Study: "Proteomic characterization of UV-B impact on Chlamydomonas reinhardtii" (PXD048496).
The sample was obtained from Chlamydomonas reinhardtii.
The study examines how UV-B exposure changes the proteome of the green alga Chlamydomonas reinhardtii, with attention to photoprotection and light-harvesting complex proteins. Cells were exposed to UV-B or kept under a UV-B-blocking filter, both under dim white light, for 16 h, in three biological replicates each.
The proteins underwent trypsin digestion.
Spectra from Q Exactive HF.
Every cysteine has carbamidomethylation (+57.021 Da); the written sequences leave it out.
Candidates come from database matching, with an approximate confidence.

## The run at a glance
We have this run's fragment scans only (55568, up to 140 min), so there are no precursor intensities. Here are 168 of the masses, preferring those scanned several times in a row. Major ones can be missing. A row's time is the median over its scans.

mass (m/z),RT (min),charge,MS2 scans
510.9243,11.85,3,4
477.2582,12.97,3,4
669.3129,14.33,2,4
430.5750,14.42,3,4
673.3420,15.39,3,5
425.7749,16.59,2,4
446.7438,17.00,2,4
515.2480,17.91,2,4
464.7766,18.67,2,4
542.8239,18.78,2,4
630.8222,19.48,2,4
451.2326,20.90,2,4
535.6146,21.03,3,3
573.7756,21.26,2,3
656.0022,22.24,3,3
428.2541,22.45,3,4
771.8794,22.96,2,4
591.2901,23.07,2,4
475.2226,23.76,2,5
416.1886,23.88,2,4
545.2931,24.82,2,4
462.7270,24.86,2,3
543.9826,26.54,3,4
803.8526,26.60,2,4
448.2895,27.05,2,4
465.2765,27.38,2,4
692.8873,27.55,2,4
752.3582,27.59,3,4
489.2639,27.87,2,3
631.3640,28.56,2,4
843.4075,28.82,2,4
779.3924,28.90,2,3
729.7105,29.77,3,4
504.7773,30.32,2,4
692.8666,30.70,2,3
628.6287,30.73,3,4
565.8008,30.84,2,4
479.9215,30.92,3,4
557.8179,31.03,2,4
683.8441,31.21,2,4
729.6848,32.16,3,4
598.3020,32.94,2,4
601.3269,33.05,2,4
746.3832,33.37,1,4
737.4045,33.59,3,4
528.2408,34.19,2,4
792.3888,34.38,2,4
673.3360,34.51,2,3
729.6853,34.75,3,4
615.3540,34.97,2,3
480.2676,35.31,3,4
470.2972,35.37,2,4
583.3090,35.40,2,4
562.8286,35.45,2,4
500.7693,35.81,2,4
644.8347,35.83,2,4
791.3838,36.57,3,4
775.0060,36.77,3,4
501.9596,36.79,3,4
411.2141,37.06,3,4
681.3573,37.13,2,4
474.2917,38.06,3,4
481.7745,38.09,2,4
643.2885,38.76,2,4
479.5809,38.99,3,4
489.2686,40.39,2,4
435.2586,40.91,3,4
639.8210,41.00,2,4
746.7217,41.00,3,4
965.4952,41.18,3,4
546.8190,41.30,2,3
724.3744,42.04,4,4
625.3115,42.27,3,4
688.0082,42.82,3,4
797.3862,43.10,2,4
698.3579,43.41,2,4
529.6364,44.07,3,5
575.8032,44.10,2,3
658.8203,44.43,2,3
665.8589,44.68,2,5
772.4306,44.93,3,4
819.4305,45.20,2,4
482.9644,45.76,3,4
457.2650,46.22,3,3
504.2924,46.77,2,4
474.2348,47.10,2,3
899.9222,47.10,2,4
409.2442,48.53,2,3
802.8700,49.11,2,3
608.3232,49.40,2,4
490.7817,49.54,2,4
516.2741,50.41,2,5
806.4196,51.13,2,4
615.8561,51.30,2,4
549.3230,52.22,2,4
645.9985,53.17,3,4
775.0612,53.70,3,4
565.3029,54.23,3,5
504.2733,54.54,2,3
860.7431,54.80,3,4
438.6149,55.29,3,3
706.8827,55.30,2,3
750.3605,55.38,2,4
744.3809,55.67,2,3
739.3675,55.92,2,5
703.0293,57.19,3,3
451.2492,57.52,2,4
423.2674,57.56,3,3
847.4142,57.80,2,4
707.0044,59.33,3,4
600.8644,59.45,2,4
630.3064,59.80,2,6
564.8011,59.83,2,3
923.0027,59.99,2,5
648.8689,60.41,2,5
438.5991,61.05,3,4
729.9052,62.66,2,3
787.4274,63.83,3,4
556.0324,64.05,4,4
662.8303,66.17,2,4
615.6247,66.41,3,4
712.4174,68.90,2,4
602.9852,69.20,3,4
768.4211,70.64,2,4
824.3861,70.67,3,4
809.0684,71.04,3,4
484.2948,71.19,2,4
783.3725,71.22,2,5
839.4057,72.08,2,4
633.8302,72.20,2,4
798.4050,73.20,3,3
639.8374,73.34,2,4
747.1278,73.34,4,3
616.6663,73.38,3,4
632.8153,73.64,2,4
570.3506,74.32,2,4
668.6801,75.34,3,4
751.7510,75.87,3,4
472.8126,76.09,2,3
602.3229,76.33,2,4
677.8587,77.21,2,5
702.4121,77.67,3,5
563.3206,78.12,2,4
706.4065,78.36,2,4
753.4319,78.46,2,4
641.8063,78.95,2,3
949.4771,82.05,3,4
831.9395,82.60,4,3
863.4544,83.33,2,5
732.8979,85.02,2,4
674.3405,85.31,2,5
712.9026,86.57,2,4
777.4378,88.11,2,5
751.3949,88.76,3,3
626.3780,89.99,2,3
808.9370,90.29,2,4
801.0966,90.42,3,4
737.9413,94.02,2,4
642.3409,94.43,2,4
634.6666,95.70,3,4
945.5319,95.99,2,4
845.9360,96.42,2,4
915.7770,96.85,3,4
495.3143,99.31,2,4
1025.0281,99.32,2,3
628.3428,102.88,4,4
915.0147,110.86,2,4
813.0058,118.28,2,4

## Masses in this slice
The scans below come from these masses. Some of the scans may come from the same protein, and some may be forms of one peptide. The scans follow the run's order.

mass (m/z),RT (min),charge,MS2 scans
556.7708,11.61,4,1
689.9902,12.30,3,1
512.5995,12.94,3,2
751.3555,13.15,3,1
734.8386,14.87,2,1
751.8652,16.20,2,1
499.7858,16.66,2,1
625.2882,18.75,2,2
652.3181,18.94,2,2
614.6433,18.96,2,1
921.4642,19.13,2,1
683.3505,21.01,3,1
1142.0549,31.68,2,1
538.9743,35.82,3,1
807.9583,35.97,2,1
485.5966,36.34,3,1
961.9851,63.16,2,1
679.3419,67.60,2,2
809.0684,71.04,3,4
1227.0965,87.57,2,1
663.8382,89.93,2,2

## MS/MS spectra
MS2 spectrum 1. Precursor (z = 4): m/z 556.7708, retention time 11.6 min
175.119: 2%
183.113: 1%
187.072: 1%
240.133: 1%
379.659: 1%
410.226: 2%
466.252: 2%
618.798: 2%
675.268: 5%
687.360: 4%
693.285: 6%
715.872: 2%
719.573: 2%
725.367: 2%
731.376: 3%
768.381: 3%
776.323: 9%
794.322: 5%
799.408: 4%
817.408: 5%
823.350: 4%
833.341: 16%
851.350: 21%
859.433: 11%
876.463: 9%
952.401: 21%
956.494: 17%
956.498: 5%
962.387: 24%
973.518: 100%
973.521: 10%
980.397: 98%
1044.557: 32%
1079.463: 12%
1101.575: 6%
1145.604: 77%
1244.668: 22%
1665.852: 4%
Proposed peptide: EYREDTGEVTAPGASQTTRR
Reliability: firm, 99%
From: Lipid desaturase domain-containing protein (CHLRE_16g673001v5, A0A2K3CVL1)
Peak identities: 175.119 y1; 187.072 int. GE; 410.226 y7 2+; 675.268 b5-H2O; 687.360 y13 2+; 693.285 b5; 715.872 y14 2+; 731.376 y6-NH3; 776.323 b6-H2O; 833.341 b7-H2O; 851.350 b7; 859.433 y8-NH3; 876.463 y8; 952.401 a8; 956.494 y9-NH3; 962.387 b8-H2O; 973.518 y9; 980.397 b8; 1044.557 y10; 1079.463 b9; 1145.604 y11; 1244.668 y12

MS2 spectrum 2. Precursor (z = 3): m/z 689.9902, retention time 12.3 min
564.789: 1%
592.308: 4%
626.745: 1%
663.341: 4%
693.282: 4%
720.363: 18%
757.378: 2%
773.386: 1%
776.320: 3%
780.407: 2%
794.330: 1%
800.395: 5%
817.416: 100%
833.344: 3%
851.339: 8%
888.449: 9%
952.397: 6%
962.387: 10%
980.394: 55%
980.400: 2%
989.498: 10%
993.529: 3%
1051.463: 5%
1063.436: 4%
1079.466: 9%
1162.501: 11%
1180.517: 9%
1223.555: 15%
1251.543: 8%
Compared with scan 1, the neutral mass is about 156.11 Da lighter. The peaks in common include scan 1's b5, b8 and b9. Moved by the same mass: that scan's y8 to 720.363 (y7 here), y9 to 817.416 (y8 here), y10 to 888.449 (y9 here), y11 to 989.498 (y10 here).
Proposed peptide: EYREDTGEVTAPGASQTTR
Reliability: firm, 99%
From: Lipid desaturase domain-containing protein (CHLRE_16g673001v5, A0A2K3CVL1)
Peak identities: 592.308 y5; 663.341 y6; 693.282 b5; 720.363 y7; 776.320 b6-H2O; 794.330 b6; 800.395 y8-NH3; 817.416 y8; 833.344 b7-H2O; 888.449 y9; 952.397 a8; 962.387 b8-H2O; 980.394 b8; 989.498 y10; 1051.463 a9; 1079.466 b9; 1162.501 b10-H2O; 1180.517 b10; 1223.555 a11; 1251.543 b11

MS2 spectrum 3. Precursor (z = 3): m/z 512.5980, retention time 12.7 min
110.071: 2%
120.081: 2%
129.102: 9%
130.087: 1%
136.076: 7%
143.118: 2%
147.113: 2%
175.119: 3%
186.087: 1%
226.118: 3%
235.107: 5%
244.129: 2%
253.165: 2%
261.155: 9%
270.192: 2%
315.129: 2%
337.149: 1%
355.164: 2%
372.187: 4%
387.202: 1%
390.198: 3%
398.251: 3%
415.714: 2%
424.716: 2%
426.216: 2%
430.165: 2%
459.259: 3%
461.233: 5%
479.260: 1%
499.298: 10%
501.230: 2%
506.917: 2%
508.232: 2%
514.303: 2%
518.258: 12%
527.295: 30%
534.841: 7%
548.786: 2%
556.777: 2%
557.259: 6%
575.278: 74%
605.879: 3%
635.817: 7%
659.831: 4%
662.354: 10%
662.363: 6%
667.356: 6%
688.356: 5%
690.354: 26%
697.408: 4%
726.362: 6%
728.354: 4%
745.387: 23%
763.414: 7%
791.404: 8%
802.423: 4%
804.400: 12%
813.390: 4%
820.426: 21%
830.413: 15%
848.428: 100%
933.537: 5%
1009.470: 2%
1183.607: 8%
Proposed peptide: LRQEYTGLGGAENK
Reliability: firm, 99%
From: Lipid desaturase domain-containing protein (CHLRE_16g673001v5, A0A2K3CVL1)
Peak identities: 129.102 y1-H2O; 130.087 y1-NH3; 136.076 immonium Y; 147.113 y1; 186.087 int. GGA; 244.129 y2-NH3; 253.165 b2-NH3; 261.155 y2; 270.192 b2; 315.129 int. AEN; 372.187 y3-H2O; 387.202 b6-H2O 2+; 390.198 y3; 398.251 b3; 415.714 b7-H2O 2+; 424.716 b7 2+; 461.233 y4; 499.298 a4; 501.230 y5-NH3; 506.917 precursor-NH3 3+; 518.258 y5; 527.295 b4; 575.278 y6; 662.363 a5; 688.356 y7; 690.354 b5; 728.354 y8-NH3; 745.387 y8; 763.414 a6; 791.404 b6; 820.426 a7; 830.413 b7-H2O; 848.428 b7

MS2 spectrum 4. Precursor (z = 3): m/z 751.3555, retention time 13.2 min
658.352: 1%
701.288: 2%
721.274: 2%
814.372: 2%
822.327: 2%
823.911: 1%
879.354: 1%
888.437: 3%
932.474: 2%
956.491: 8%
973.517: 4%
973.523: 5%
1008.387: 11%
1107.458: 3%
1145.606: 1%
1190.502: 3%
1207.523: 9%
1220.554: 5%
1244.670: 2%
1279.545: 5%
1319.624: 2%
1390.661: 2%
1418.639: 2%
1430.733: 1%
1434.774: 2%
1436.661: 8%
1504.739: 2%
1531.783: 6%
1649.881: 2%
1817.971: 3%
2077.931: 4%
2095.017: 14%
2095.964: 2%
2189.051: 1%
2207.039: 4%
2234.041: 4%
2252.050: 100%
Compared with scan 1, this peptide measures about 27.99 Da heavier. The peaks in common include scan 1's y9, y11 and y12. Shifted by that mass: that scan's b5 to 721.274, b7 to 879.354, b8 to 1008.387, b9 to 1107.458.
Proposed peptide: (+27.99)-EYREDTGEVTAPGASQTTRR
Reliability: good, 85%
Runners-up: anything else (speculative, 15%)
From: Lipid desaturase domain-containing protein (CHLRE_16g673001v5, A0A2K3CVL1)
Peak identities: 721.274 b5; 822.327 b6; 823.911 y16 2+; 879.354 b7; 888.437 y17 2+; 956.491 y9-NH3; 973.517 y9; 1008.387 b8; 1107.458 b9; 1145.606 y11; 1190.502 b10-H2O; 1244.670 y12; 1279.545 b11; 1430.733 y14; 1531.783 y15; 2077.931 b19; 2095.017 y19; 2252.050 precursor

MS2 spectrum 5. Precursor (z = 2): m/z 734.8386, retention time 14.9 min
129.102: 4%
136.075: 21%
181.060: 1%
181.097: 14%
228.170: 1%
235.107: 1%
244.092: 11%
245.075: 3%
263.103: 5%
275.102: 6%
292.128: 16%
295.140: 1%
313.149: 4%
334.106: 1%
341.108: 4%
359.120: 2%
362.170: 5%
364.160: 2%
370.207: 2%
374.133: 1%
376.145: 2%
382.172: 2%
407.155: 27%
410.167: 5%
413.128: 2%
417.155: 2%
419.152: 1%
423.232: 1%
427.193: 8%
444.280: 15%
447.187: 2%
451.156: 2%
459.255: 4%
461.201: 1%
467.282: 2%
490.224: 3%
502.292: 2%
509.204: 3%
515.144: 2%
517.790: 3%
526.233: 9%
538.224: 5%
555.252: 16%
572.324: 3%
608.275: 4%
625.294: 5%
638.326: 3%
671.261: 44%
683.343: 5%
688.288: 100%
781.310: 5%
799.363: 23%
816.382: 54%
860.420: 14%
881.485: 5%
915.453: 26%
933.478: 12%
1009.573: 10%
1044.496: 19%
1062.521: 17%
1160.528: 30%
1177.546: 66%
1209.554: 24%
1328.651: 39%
Proposed peptide: YQDFVKPGSANQD
Reliability: firm, 99%
From: Chlorophyll a-b binding protein, chloroplastic (LhcI-1, Q75VZ0)
Peak identities: 136.075 immonium Y; 228.170 int. VK; 235.107 int. DF-CO; 244.092 y2-H2O; 245.075 y2-NH3; 263.103 int. DF; 275.102 b2-NH3; 292.128 b2; 313.149 int. PGSA; 359.120 y3-NH3; 362.170 int. DFV; 370.207 int. KPGS; 376.145 y3; 407.155 b3; 427.193 int. PGSAN; 447.187 y4; 555.252 int. PGSANQ; 671.261 y7-NH3; 688.288 y7; 799.363 y8-NH3; 816.382 y8; 860.420 b7-H2O; 915.453 y9; 1062.521 y10; 1160.528 y11-NH3; 1177.546 y11

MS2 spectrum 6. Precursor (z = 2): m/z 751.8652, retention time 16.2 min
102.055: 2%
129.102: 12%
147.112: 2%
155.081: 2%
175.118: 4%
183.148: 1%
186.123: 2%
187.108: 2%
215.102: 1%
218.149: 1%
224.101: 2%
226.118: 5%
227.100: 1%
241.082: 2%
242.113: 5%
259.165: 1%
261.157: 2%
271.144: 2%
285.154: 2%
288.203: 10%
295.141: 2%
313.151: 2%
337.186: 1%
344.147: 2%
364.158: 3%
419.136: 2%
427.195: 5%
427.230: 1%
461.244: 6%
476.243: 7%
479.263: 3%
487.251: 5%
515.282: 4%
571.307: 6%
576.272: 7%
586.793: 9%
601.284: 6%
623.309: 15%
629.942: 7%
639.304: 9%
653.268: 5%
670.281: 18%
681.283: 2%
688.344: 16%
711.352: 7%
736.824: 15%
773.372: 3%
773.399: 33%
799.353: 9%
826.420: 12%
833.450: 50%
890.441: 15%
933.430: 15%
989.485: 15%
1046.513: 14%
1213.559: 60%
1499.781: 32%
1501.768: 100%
Proposed peptide: PGSANQDPIFTNNK
Reliability: firm, 99%
From: Chlorophyll a-b binding protein, chloroplastic (LhcI-1, Q75VZ0)
Peak identities: 129.102 y1-H2O; 147.112 y1; 155.081 b2; 224.101 b3-H2O; 242.113 b3; 261.157 y2; 285.154 a4; 295.141 b4-H2O; 313.151 b4; 427.195 b5; 476.243 y4; 586.793 y10-H2O 2+; 623.309 y5; 670.281 b7; 833.450 y7

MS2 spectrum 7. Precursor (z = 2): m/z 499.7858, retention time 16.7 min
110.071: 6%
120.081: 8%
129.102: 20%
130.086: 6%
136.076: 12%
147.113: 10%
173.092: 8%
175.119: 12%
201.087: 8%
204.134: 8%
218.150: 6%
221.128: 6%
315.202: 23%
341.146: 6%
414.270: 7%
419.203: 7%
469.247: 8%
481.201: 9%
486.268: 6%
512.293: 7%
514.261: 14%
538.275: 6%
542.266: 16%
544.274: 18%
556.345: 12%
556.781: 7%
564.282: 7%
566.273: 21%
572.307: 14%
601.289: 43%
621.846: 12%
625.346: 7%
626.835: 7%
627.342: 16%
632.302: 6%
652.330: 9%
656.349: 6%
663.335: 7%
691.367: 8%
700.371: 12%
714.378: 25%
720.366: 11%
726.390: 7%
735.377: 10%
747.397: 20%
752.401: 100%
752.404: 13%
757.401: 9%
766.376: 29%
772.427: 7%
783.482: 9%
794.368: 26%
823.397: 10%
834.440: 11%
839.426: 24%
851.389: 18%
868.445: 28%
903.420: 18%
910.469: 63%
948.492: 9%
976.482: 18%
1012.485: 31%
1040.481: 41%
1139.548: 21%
Proposed peptide: TNNLPAALGK
Reliability: good, 90%
From: Uncharacterized protein (CHLRE_07g335750v5, A8JCJ2)
Peak identities: 129.102 y1-H2O; 130.086 y1-NH3; 147.113 y1; 204.134 y2; 556.345 y6; 783.482 y8; 834.440 b9-H2O

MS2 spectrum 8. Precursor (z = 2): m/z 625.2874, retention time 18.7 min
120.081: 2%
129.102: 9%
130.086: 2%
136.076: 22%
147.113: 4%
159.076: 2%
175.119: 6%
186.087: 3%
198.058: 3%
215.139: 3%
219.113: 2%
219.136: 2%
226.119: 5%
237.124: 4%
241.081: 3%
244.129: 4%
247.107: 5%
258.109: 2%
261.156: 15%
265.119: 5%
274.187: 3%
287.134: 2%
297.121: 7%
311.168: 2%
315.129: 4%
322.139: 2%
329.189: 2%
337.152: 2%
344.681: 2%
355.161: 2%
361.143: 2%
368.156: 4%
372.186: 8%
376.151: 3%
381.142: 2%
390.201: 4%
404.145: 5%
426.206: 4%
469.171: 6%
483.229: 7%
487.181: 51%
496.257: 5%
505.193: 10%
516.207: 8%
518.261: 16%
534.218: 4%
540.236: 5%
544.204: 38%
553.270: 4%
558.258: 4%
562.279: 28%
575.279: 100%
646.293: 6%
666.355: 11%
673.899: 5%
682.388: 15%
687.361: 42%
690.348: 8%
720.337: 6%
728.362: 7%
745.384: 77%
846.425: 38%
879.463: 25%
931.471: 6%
Compared with scan 3, the neutral mass is about 286.21 Da lighter. The peaks in common include that scan's y1, y2, y3, y5, y6 and y8. Moved by the same mass: scan 3's b4 to 241.081 (b2 here), b5 to 404.145 (b3 here), b6 to 505.193 (b4 here).
Proposed peptide: (-17.03)-QEYTGLGGAENK
Reliability: firm, 99%
From: Lipid desaturase domain-containing protein (CHLRE_16g673001v5, A0A2K3CVL1)
Peak identities: 129.102 y1-H2O; 130.086 y1-NH3; 136.076 immonium Y; 147.113 y1; 159.076 int. TG; 186.087 int. GGA; 237.124 int. YT-CO; 241.081 b2; 244.129 y2-NH3; 247.107 int. YT-H2O; 258.109 int. GAE; 261.156 y2; 265.119 int. YT; 297.121 int. AEN-H2O; 315.129 int. AEN; 322.139 int. YTG; 344.681 y7 2+; 372.186 y3-H2O; 376.151 a3; 390.201 y3; 404.145 b3; 487.181 b4-H2O; 505.193 b4; 518.261 y5; 544.204 b5-H2O; 558.258 y6-NH3; 575.279 y6; 728.362 y8-NH3; 745.384 y8; 846.425 y9

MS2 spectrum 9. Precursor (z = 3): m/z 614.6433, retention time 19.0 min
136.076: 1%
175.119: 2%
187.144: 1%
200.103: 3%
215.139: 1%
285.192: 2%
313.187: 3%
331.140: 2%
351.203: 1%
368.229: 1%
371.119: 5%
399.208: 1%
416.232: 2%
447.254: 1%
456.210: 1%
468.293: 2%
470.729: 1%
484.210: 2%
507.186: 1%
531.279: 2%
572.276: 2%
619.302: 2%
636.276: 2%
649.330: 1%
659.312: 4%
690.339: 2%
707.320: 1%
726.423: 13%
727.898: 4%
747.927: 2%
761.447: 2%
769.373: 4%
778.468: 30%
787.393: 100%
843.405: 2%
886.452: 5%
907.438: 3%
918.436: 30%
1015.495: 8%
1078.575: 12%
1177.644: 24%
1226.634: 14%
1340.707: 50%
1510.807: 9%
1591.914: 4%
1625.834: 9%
Proposed peptide: ESDGLYVNADGPRPVPR
Reliability: firm, 99%
From: Lipid desaturase domain-containing protein (CHLRE_16g673001v5, A0A2K3CVL1)
Peak identities: 136.076 immonium Y; 175.119 y1; 371.119 b4-H2O; 447.254 y8 2+; 468.293 y4; 531.279 y10-NH3 2+; 761.447 y7-NH3; 778.468 y7; 1078.575 y10; 1177.644 y11; 1340.707 y12; 1510.807 y14; 1625.834 y15

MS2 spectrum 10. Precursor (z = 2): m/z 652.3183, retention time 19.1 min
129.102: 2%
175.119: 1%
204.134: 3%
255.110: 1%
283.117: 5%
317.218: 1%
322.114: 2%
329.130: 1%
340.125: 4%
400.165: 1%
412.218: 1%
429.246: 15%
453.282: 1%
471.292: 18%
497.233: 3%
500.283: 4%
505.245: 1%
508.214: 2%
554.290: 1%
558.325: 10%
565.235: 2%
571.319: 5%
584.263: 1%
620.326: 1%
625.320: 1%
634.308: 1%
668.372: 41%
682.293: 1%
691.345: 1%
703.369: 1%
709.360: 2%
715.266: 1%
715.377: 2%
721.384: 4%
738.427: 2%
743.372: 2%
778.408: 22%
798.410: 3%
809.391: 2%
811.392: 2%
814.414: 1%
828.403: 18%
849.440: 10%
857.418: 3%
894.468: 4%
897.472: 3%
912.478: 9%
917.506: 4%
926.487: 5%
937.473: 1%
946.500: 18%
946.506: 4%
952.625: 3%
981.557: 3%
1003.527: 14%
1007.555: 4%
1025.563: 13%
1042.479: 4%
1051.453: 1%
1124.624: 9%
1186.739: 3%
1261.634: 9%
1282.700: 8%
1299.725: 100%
Proposed peptide: TFEVHIEPGM(+15.99)K
Reliability: speculative, 25%
Runners-up: SPDRSGREEGGR isolated at M+1 (speculative, 10%); anything else (fair, 65%)
From: DnaJ-like protein (CHLRE_17g701500v5, A0A2K3CNY6), if the peptide is right
Peak identities (best match): 129.102 y1-H2O; 620.326 precursor-CH4SO 2+; 709.360 b6-H2O; 809.391 y7-H2O; 926.487 y8

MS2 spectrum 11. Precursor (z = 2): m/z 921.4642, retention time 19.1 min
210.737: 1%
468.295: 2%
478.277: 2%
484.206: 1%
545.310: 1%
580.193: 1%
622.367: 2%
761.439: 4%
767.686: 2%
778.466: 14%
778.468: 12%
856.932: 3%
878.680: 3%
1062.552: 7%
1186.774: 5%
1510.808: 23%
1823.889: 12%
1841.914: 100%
The same neutral mass as scan 9, in a different charge state and at about the same time. Recurring here: scan 9's y4, y7 and y14.
Proposed peptide: ESDGLYVNADGPRPVPR
Reliability: good, 90%
From: Lipid desaturase domain-containing protein (CHLRE_16g673001v5, A0A2K3CVL1)
Peak identities: 468.295 y4; 484.206 b5-H2O; 761.439 y7-NH3; 778.468 y7; 856.932 y16 2+; 1510.808 y14; 1841.914 precursor

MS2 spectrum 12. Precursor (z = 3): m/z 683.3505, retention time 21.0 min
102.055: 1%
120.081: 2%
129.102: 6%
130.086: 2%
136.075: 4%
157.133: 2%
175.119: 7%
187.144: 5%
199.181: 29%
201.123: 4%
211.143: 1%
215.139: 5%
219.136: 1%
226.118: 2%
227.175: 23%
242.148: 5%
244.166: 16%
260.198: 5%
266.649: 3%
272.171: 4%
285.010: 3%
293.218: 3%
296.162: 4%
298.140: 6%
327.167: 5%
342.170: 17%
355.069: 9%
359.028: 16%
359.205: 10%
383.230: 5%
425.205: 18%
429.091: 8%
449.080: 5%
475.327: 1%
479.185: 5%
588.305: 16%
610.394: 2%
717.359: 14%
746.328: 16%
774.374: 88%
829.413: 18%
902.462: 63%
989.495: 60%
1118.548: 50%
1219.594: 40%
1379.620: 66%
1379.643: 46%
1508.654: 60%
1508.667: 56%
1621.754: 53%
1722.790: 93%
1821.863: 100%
Proposed peptide: LIVTIECTESKGEGATPSR
Reliability: firm, 99%
From: Uncharacterized protein (CHLRE_10g462950v5, A8I1D3)
Peak identities: 102.055 immonium E; 175.119 y1; 187.144 int. TI-CO; 199.181 a2; 201.123 int. VT; 215.139 int. TI; 227.175 b2; 327.167 int. GATP; 359.205 y3; 588.305 y6; 717.359 y7; 746.328 y14-NH3 2+; 774.374 y8; 902.462 y9; 989.495 y10; 1118.548 y11; 1219.594 y12; 1379.620 y13; 1508.667 y14; 1621.754 y15; 1722.790 y16; 1821.863 y17

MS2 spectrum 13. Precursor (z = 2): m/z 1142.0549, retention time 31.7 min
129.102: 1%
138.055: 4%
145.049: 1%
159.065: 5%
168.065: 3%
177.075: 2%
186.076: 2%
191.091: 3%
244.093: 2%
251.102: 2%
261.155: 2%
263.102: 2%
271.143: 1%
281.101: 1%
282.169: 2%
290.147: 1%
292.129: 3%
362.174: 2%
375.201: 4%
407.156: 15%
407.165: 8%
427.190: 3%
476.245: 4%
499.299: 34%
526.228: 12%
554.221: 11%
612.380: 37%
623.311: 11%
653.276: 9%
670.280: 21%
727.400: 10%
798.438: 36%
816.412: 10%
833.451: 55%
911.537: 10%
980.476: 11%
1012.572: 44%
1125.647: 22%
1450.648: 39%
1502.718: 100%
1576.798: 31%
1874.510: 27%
Against scan 6, the neutral mass is about 780.38 Da heavier. Shared peaks include scan 6's y2, y4, y5 and y7. Moved by the same mass: scan 6's b7 to 1450.648 (b13 here).
Proposed peptide: YQDFVKPGSANQDPIFTNNK
Reliability: good, 90%
From: Chlorophyll a-b binding protein, chloroplastic (LhcI-1, Q75VZ0)
Peak identities: 129.102 y1-H2O; 244.093 int. QD; 261.155 y2; 263.102 int. DF; 292.129 b2; 375.201 y3; 407.156 b3; 427.190 int. PGSAN; 476.245 y4; 526.228 a4; 554.221 b4; 623.311 y5; 816.412 y7-NH3; 833.451 y7; 1450.648 b13; 1502.718 y14

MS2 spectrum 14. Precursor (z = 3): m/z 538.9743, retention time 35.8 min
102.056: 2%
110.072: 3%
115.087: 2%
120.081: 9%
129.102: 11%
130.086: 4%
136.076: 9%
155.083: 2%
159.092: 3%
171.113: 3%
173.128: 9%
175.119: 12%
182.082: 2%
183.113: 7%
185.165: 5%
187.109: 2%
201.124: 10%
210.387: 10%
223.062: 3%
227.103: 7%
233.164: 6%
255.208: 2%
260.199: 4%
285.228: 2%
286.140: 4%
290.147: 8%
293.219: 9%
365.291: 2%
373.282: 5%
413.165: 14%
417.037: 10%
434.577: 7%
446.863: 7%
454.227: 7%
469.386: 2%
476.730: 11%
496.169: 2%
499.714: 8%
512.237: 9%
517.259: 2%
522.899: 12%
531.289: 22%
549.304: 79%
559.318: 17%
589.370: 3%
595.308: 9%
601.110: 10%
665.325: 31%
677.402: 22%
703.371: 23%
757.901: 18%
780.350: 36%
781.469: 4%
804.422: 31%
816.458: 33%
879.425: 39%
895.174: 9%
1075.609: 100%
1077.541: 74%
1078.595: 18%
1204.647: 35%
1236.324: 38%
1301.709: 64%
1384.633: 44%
Proposed peptide: VTIPEGEVIKPGTFK
Reliability: good, 90%
From: DnaJ-like protein (CHLRE_17g701500v5, A0A2K3CNY6)
Peak identities: 102.056 immonium E; 120.081 immonium F; 129.102 y1-H2O; 130.086 y1-NH3; 173.128 a2; 183.113 b2-H2O; 201.124 b2; 286.140 int. GEV; 413.165 int. PEGE; 434.577 y12 3+; 512.237 int. PEGEV; 531.289 y5-H2O; 549.304 y5; 677.402 y6; 1075.609 y10; 1204.647 y11; 1301.709 y12

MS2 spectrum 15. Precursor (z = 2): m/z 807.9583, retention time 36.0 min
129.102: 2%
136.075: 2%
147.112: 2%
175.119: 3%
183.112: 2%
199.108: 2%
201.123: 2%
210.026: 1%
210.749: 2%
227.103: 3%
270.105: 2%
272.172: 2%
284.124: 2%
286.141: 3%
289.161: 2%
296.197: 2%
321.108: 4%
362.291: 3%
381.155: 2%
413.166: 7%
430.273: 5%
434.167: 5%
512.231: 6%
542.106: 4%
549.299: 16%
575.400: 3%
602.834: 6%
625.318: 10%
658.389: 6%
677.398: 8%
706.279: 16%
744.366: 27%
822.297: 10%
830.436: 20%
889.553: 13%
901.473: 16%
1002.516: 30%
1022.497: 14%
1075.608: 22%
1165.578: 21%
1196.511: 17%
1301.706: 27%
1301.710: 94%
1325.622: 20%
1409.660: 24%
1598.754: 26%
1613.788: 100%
Same neutral mass as scan 14, in a different charge state and at about the same time. Recurring here: that scan's b2, y5, y6, y10 and y12.
Proposed peptide: VTIPEGEVIKPGTFK
Reliability: firm, 99%
From: DnaJ-like protein (CHLRE_17g701500v5, A0A2K3CNY6)
Peak identities: 129.102 y1-H2O; 147.112 y1; 183.112 b2-H2O; 201.123 b2; 284.124 int. PEG; 286.141 int. GEV; 296.197 b3-H2O; 413.166 int. PEGE; 512.231 int. PEGEV; 549.299 y5; 602.834 y11 2+; 625.318 int. PEGEVI; 677.398 y6; 889.553 y8; 1075.608 y10; 1301.710 y12

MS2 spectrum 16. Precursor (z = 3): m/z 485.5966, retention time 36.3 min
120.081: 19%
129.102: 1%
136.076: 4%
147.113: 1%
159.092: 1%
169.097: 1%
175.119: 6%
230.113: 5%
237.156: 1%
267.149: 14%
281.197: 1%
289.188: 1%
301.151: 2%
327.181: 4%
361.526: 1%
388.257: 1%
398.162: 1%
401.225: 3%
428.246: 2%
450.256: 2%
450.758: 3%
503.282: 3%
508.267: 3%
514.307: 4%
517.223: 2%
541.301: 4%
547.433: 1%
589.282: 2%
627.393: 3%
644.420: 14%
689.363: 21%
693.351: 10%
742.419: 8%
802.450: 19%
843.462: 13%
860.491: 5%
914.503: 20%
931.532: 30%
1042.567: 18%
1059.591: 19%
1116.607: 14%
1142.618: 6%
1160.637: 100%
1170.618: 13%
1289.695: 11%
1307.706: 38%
Proposed peptide: FFTQATDIISRR
Reliability: firm, 99%
From: Photosystem I reaction center subunit VI, chloroplastic (PSAH, P13352)
Peak identities: 120.081 immonium F; 175.119 y1; 230.113 int. TQ; 267.149 a2; 301.151 int. TQA; 401.225 y3-NH3; 514.307 y4-NH3; 627.393 y5-NH3; 644.420 y5; 742.419 y6-NH3; 843.462 y7-NH3; 860.491 y7; 914.503 y8-NH3; 931.532 y8; 1042.567 y9-NH3; 1059.591 y9; 1142.618 y10-H2O; 1160.637 y10; 1289.695 y11-H2O; 1307.706 y11

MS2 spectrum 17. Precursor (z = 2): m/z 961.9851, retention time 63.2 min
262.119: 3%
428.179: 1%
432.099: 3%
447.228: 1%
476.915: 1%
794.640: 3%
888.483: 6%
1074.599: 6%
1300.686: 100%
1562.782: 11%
Proposed peptide: FNVDFPESVTSAQAAAIR
Reliability: good, 90%
From: DnaJ-like protein (CHLRE_17g701500v5, A0A2K3CNY6)
Peak identities: 262.119 b2; 888.483 y9; 1074.599 y11; 1300.686 y13; 1562.782 y15

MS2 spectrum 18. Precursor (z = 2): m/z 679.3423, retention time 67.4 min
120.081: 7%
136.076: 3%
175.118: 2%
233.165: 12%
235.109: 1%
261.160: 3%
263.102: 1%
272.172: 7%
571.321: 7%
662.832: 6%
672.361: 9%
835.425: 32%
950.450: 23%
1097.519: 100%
Proposed peptide: FIFDYTGIEPR
Reliability: firm, 99%
From: Lipid desaturase domain-containing protein (CHLRE_16g673001v5, A0A2K3CVL1)
Peak identities: 120.081 immonium F; 136.076 immonium Y; 175.118 y1; 233.165 a2; 261.160 b2; 263.102 int. FD; 272.172 y2; 571.321 y5; 672.361 y6; 835.425 y7; 950.450 y8; 1097.519 y9

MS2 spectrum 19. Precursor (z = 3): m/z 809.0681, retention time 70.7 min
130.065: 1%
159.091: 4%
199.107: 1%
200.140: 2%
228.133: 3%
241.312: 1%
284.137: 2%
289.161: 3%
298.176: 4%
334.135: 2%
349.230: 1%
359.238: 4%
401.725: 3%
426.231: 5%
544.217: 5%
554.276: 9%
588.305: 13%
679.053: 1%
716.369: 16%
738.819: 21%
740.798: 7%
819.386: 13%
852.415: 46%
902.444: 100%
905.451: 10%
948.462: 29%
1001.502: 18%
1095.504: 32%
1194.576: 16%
Proposed peptide: NLSTHLADPWSTTVWQNDLAR
Reliability: good, 90%
From: Chlorophyll a-b binding protein, chloroplastic (LhcI-1, Q75VZ0)
Peak identities: 159.091 immonium W; 200.140 a2; 228.133 b2; 284.137 int. PW; 359.238 y3; 588.305 y5; 716.369 y6; 852.415 b8; 902.444 y7; 1001.502 y8

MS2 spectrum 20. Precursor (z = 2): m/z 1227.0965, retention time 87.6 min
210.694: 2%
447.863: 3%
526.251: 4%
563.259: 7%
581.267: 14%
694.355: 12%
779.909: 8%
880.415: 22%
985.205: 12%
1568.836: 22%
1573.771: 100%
Proposed peptide: (+27.99)-NLSTHLADPWSTTVWQNDLAR
Reliability: speculative, 35%
Runners-up: anything else (fair, 65%)
From: Chlorophyll a-b binding protein, chloroplastic (LhcI-1, Q75VZ0), if the peptide is right
Peak identities: 563.259 b5-H2O; 581.267 b5; 694.355 b6; 880.415 b8; 1573.771 y13

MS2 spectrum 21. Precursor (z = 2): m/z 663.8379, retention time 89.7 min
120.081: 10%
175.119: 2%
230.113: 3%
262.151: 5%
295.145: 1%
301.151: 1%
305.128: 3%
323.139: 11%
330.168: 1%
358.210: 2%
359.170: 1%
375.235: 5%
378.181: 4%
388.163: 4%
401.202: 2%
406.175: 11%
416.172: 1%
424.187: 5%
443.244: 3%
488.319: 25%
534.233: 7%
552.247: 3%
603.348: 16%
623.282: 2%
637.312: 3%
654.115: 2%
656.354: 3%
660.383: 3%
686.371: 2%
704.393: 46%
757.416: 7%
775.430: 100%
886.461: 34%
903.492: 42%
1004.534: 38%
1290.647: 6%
Proposed peptide: (+27.99)-FFTQATDIISR
Reliability: good, 85%
Runners-up: anything else (speculative, 15%)
From: Photosystem I reaction center subunit VI, chloroplastic (PSAH, P13352)
Peak identities: 120.081 immonium F; 175.119 y1; 230.113 int. TQ; 262.151 y2; 295.145 a2; 301.151 int. TQA; 305.128 b2-H2O; 323.139 b2; 330.168 int. TDI; 358.210 y3-NH3; 375.235 y3; 401.202 int. ATDI; 406.175 b3-H2O; 424.187 b3; 443.244 y8-H2O 2+; 488.319 y4; 534.233 b4-H2O; 552.247 b4; 603.348 y5; 623.282 b5; 704.393 y6; 757.416 y7-H2O; 775.430 y7; 886.461 y8-NH3; 903.492 y8; 1004.534 y9

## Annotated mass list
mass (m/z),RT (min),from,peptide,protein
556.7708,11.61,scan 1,EYREDTGEVTAPGASQTTRR,Lipid desaturase domain-containing protein (A0A2K3CVL1)
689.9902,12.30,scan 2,EYREDTGEVTAPGASQTTR,Lipid desaturase domain-containing protein (A0A2K3CVL1)
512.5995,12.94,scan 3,LRQEYTGLGGAENK,Lipid desaturase domain-containing protein (A0A2K3CVL1)
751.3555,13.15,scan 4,(+27.99)-EYREDTGEVTAPGASQTTRR,Lipid desaturase domain-containing protein (A0A2K3CVL1)
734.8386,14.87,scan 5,YQDFVKPGSANQD,LhcI-1
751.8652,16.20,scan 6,PGSANQDPIFTNNK,LhcI-1
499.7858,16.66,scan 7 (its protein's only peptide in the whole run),TNNLPAALGK,Uncharacterized protein (A8JCJ2) (rests on one peptide)
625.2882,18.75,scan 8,(-17.03)-QEYTGLGGAENK,Lipid desaturase domain-containing protein (A0A2K3CVL1)
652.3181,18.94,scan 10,TFEVHIEPGM(+15.99)K (only a guess),"DnaJ-like protein (A0A2K3CNY6), if the peptide is right"
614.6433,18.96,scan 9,ESDGLYVNADGPRPVPR,Lipid desaturase domain-containing protein (A0A2K3CVL1)
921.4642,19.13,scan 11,ESDGLYVNADGPRPVPR,Lipid desaturase domain-containing protein (A0A2K3CVL1)
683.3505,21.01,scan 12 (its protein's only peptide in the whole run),LIVTIECTESKGEGATPSR,Uncharacterized protein (A8I1D3) (rests on one peptide)
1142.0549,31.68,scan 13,YQDFVKPGSANQDPIFTNNK,LhcI-1
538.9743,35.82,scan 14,VTIPEGEVIKPGTFK,DnaJ-like protein (A0A2K3CNY6)
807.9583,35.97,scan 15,VTIPEGEVIKPGTFK,DnaJ-like protein (A0A2K3CNY6)
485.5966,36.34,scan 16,FFTQATDIISRR,PSAH
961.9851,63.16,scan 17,FNVDFPESVTSAQAAAIR,DnaJ-like protein (A0A2K3CNY6)
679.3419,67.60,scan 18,FIFDYTGIEPR,Lipid desaturase domain-containing protein (A0A2K3CVL1)
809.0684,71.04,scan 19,NLSTHLADPWSTTVWQNDLAR,LhcI-1
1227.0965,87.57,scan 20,(+27.99)-NLSTHLADPWSTTVWQNDLAR (only a guess),"LhcI-1, if the peptide is right"
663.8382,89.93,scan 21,(+27.99)-FFTQATDIISR,PSAH

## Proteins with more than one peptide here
- Scans 1, 2, 3, 4, 8, 9, 11 and 18: 6 peptides of Lipid desaturase domain-containing protein (CHLRE_16g673001v5, A0A2K3CVL1). These scans cover residues 43-79, 91-104 and 413-423 of its 444 residues.
- Scans 5, 6, 13 and 19: 4 peptides of Chlorophyll a-b binding protein, chloroplastic (LhcI-1, Q75VZ0). These scans cover residues 165-184 and 243-263 of its 264 residues. Scan 20 may belong here too.
- Scans 14, 15 and 17: 2 peptides of DnaJ-like protein (CHLRE_17g701500v5, A0A2K3CNY6). These scans cover residues 326-340 and 363-380 of its 450 residues. Scan 10 may belong here too.
- Scans 16 and 21: 2 peptides of Photosystem I reaction center subunit VI, chloroplastic (PSAH, P13352). These scans cover residues 69-80 of its 130 residues.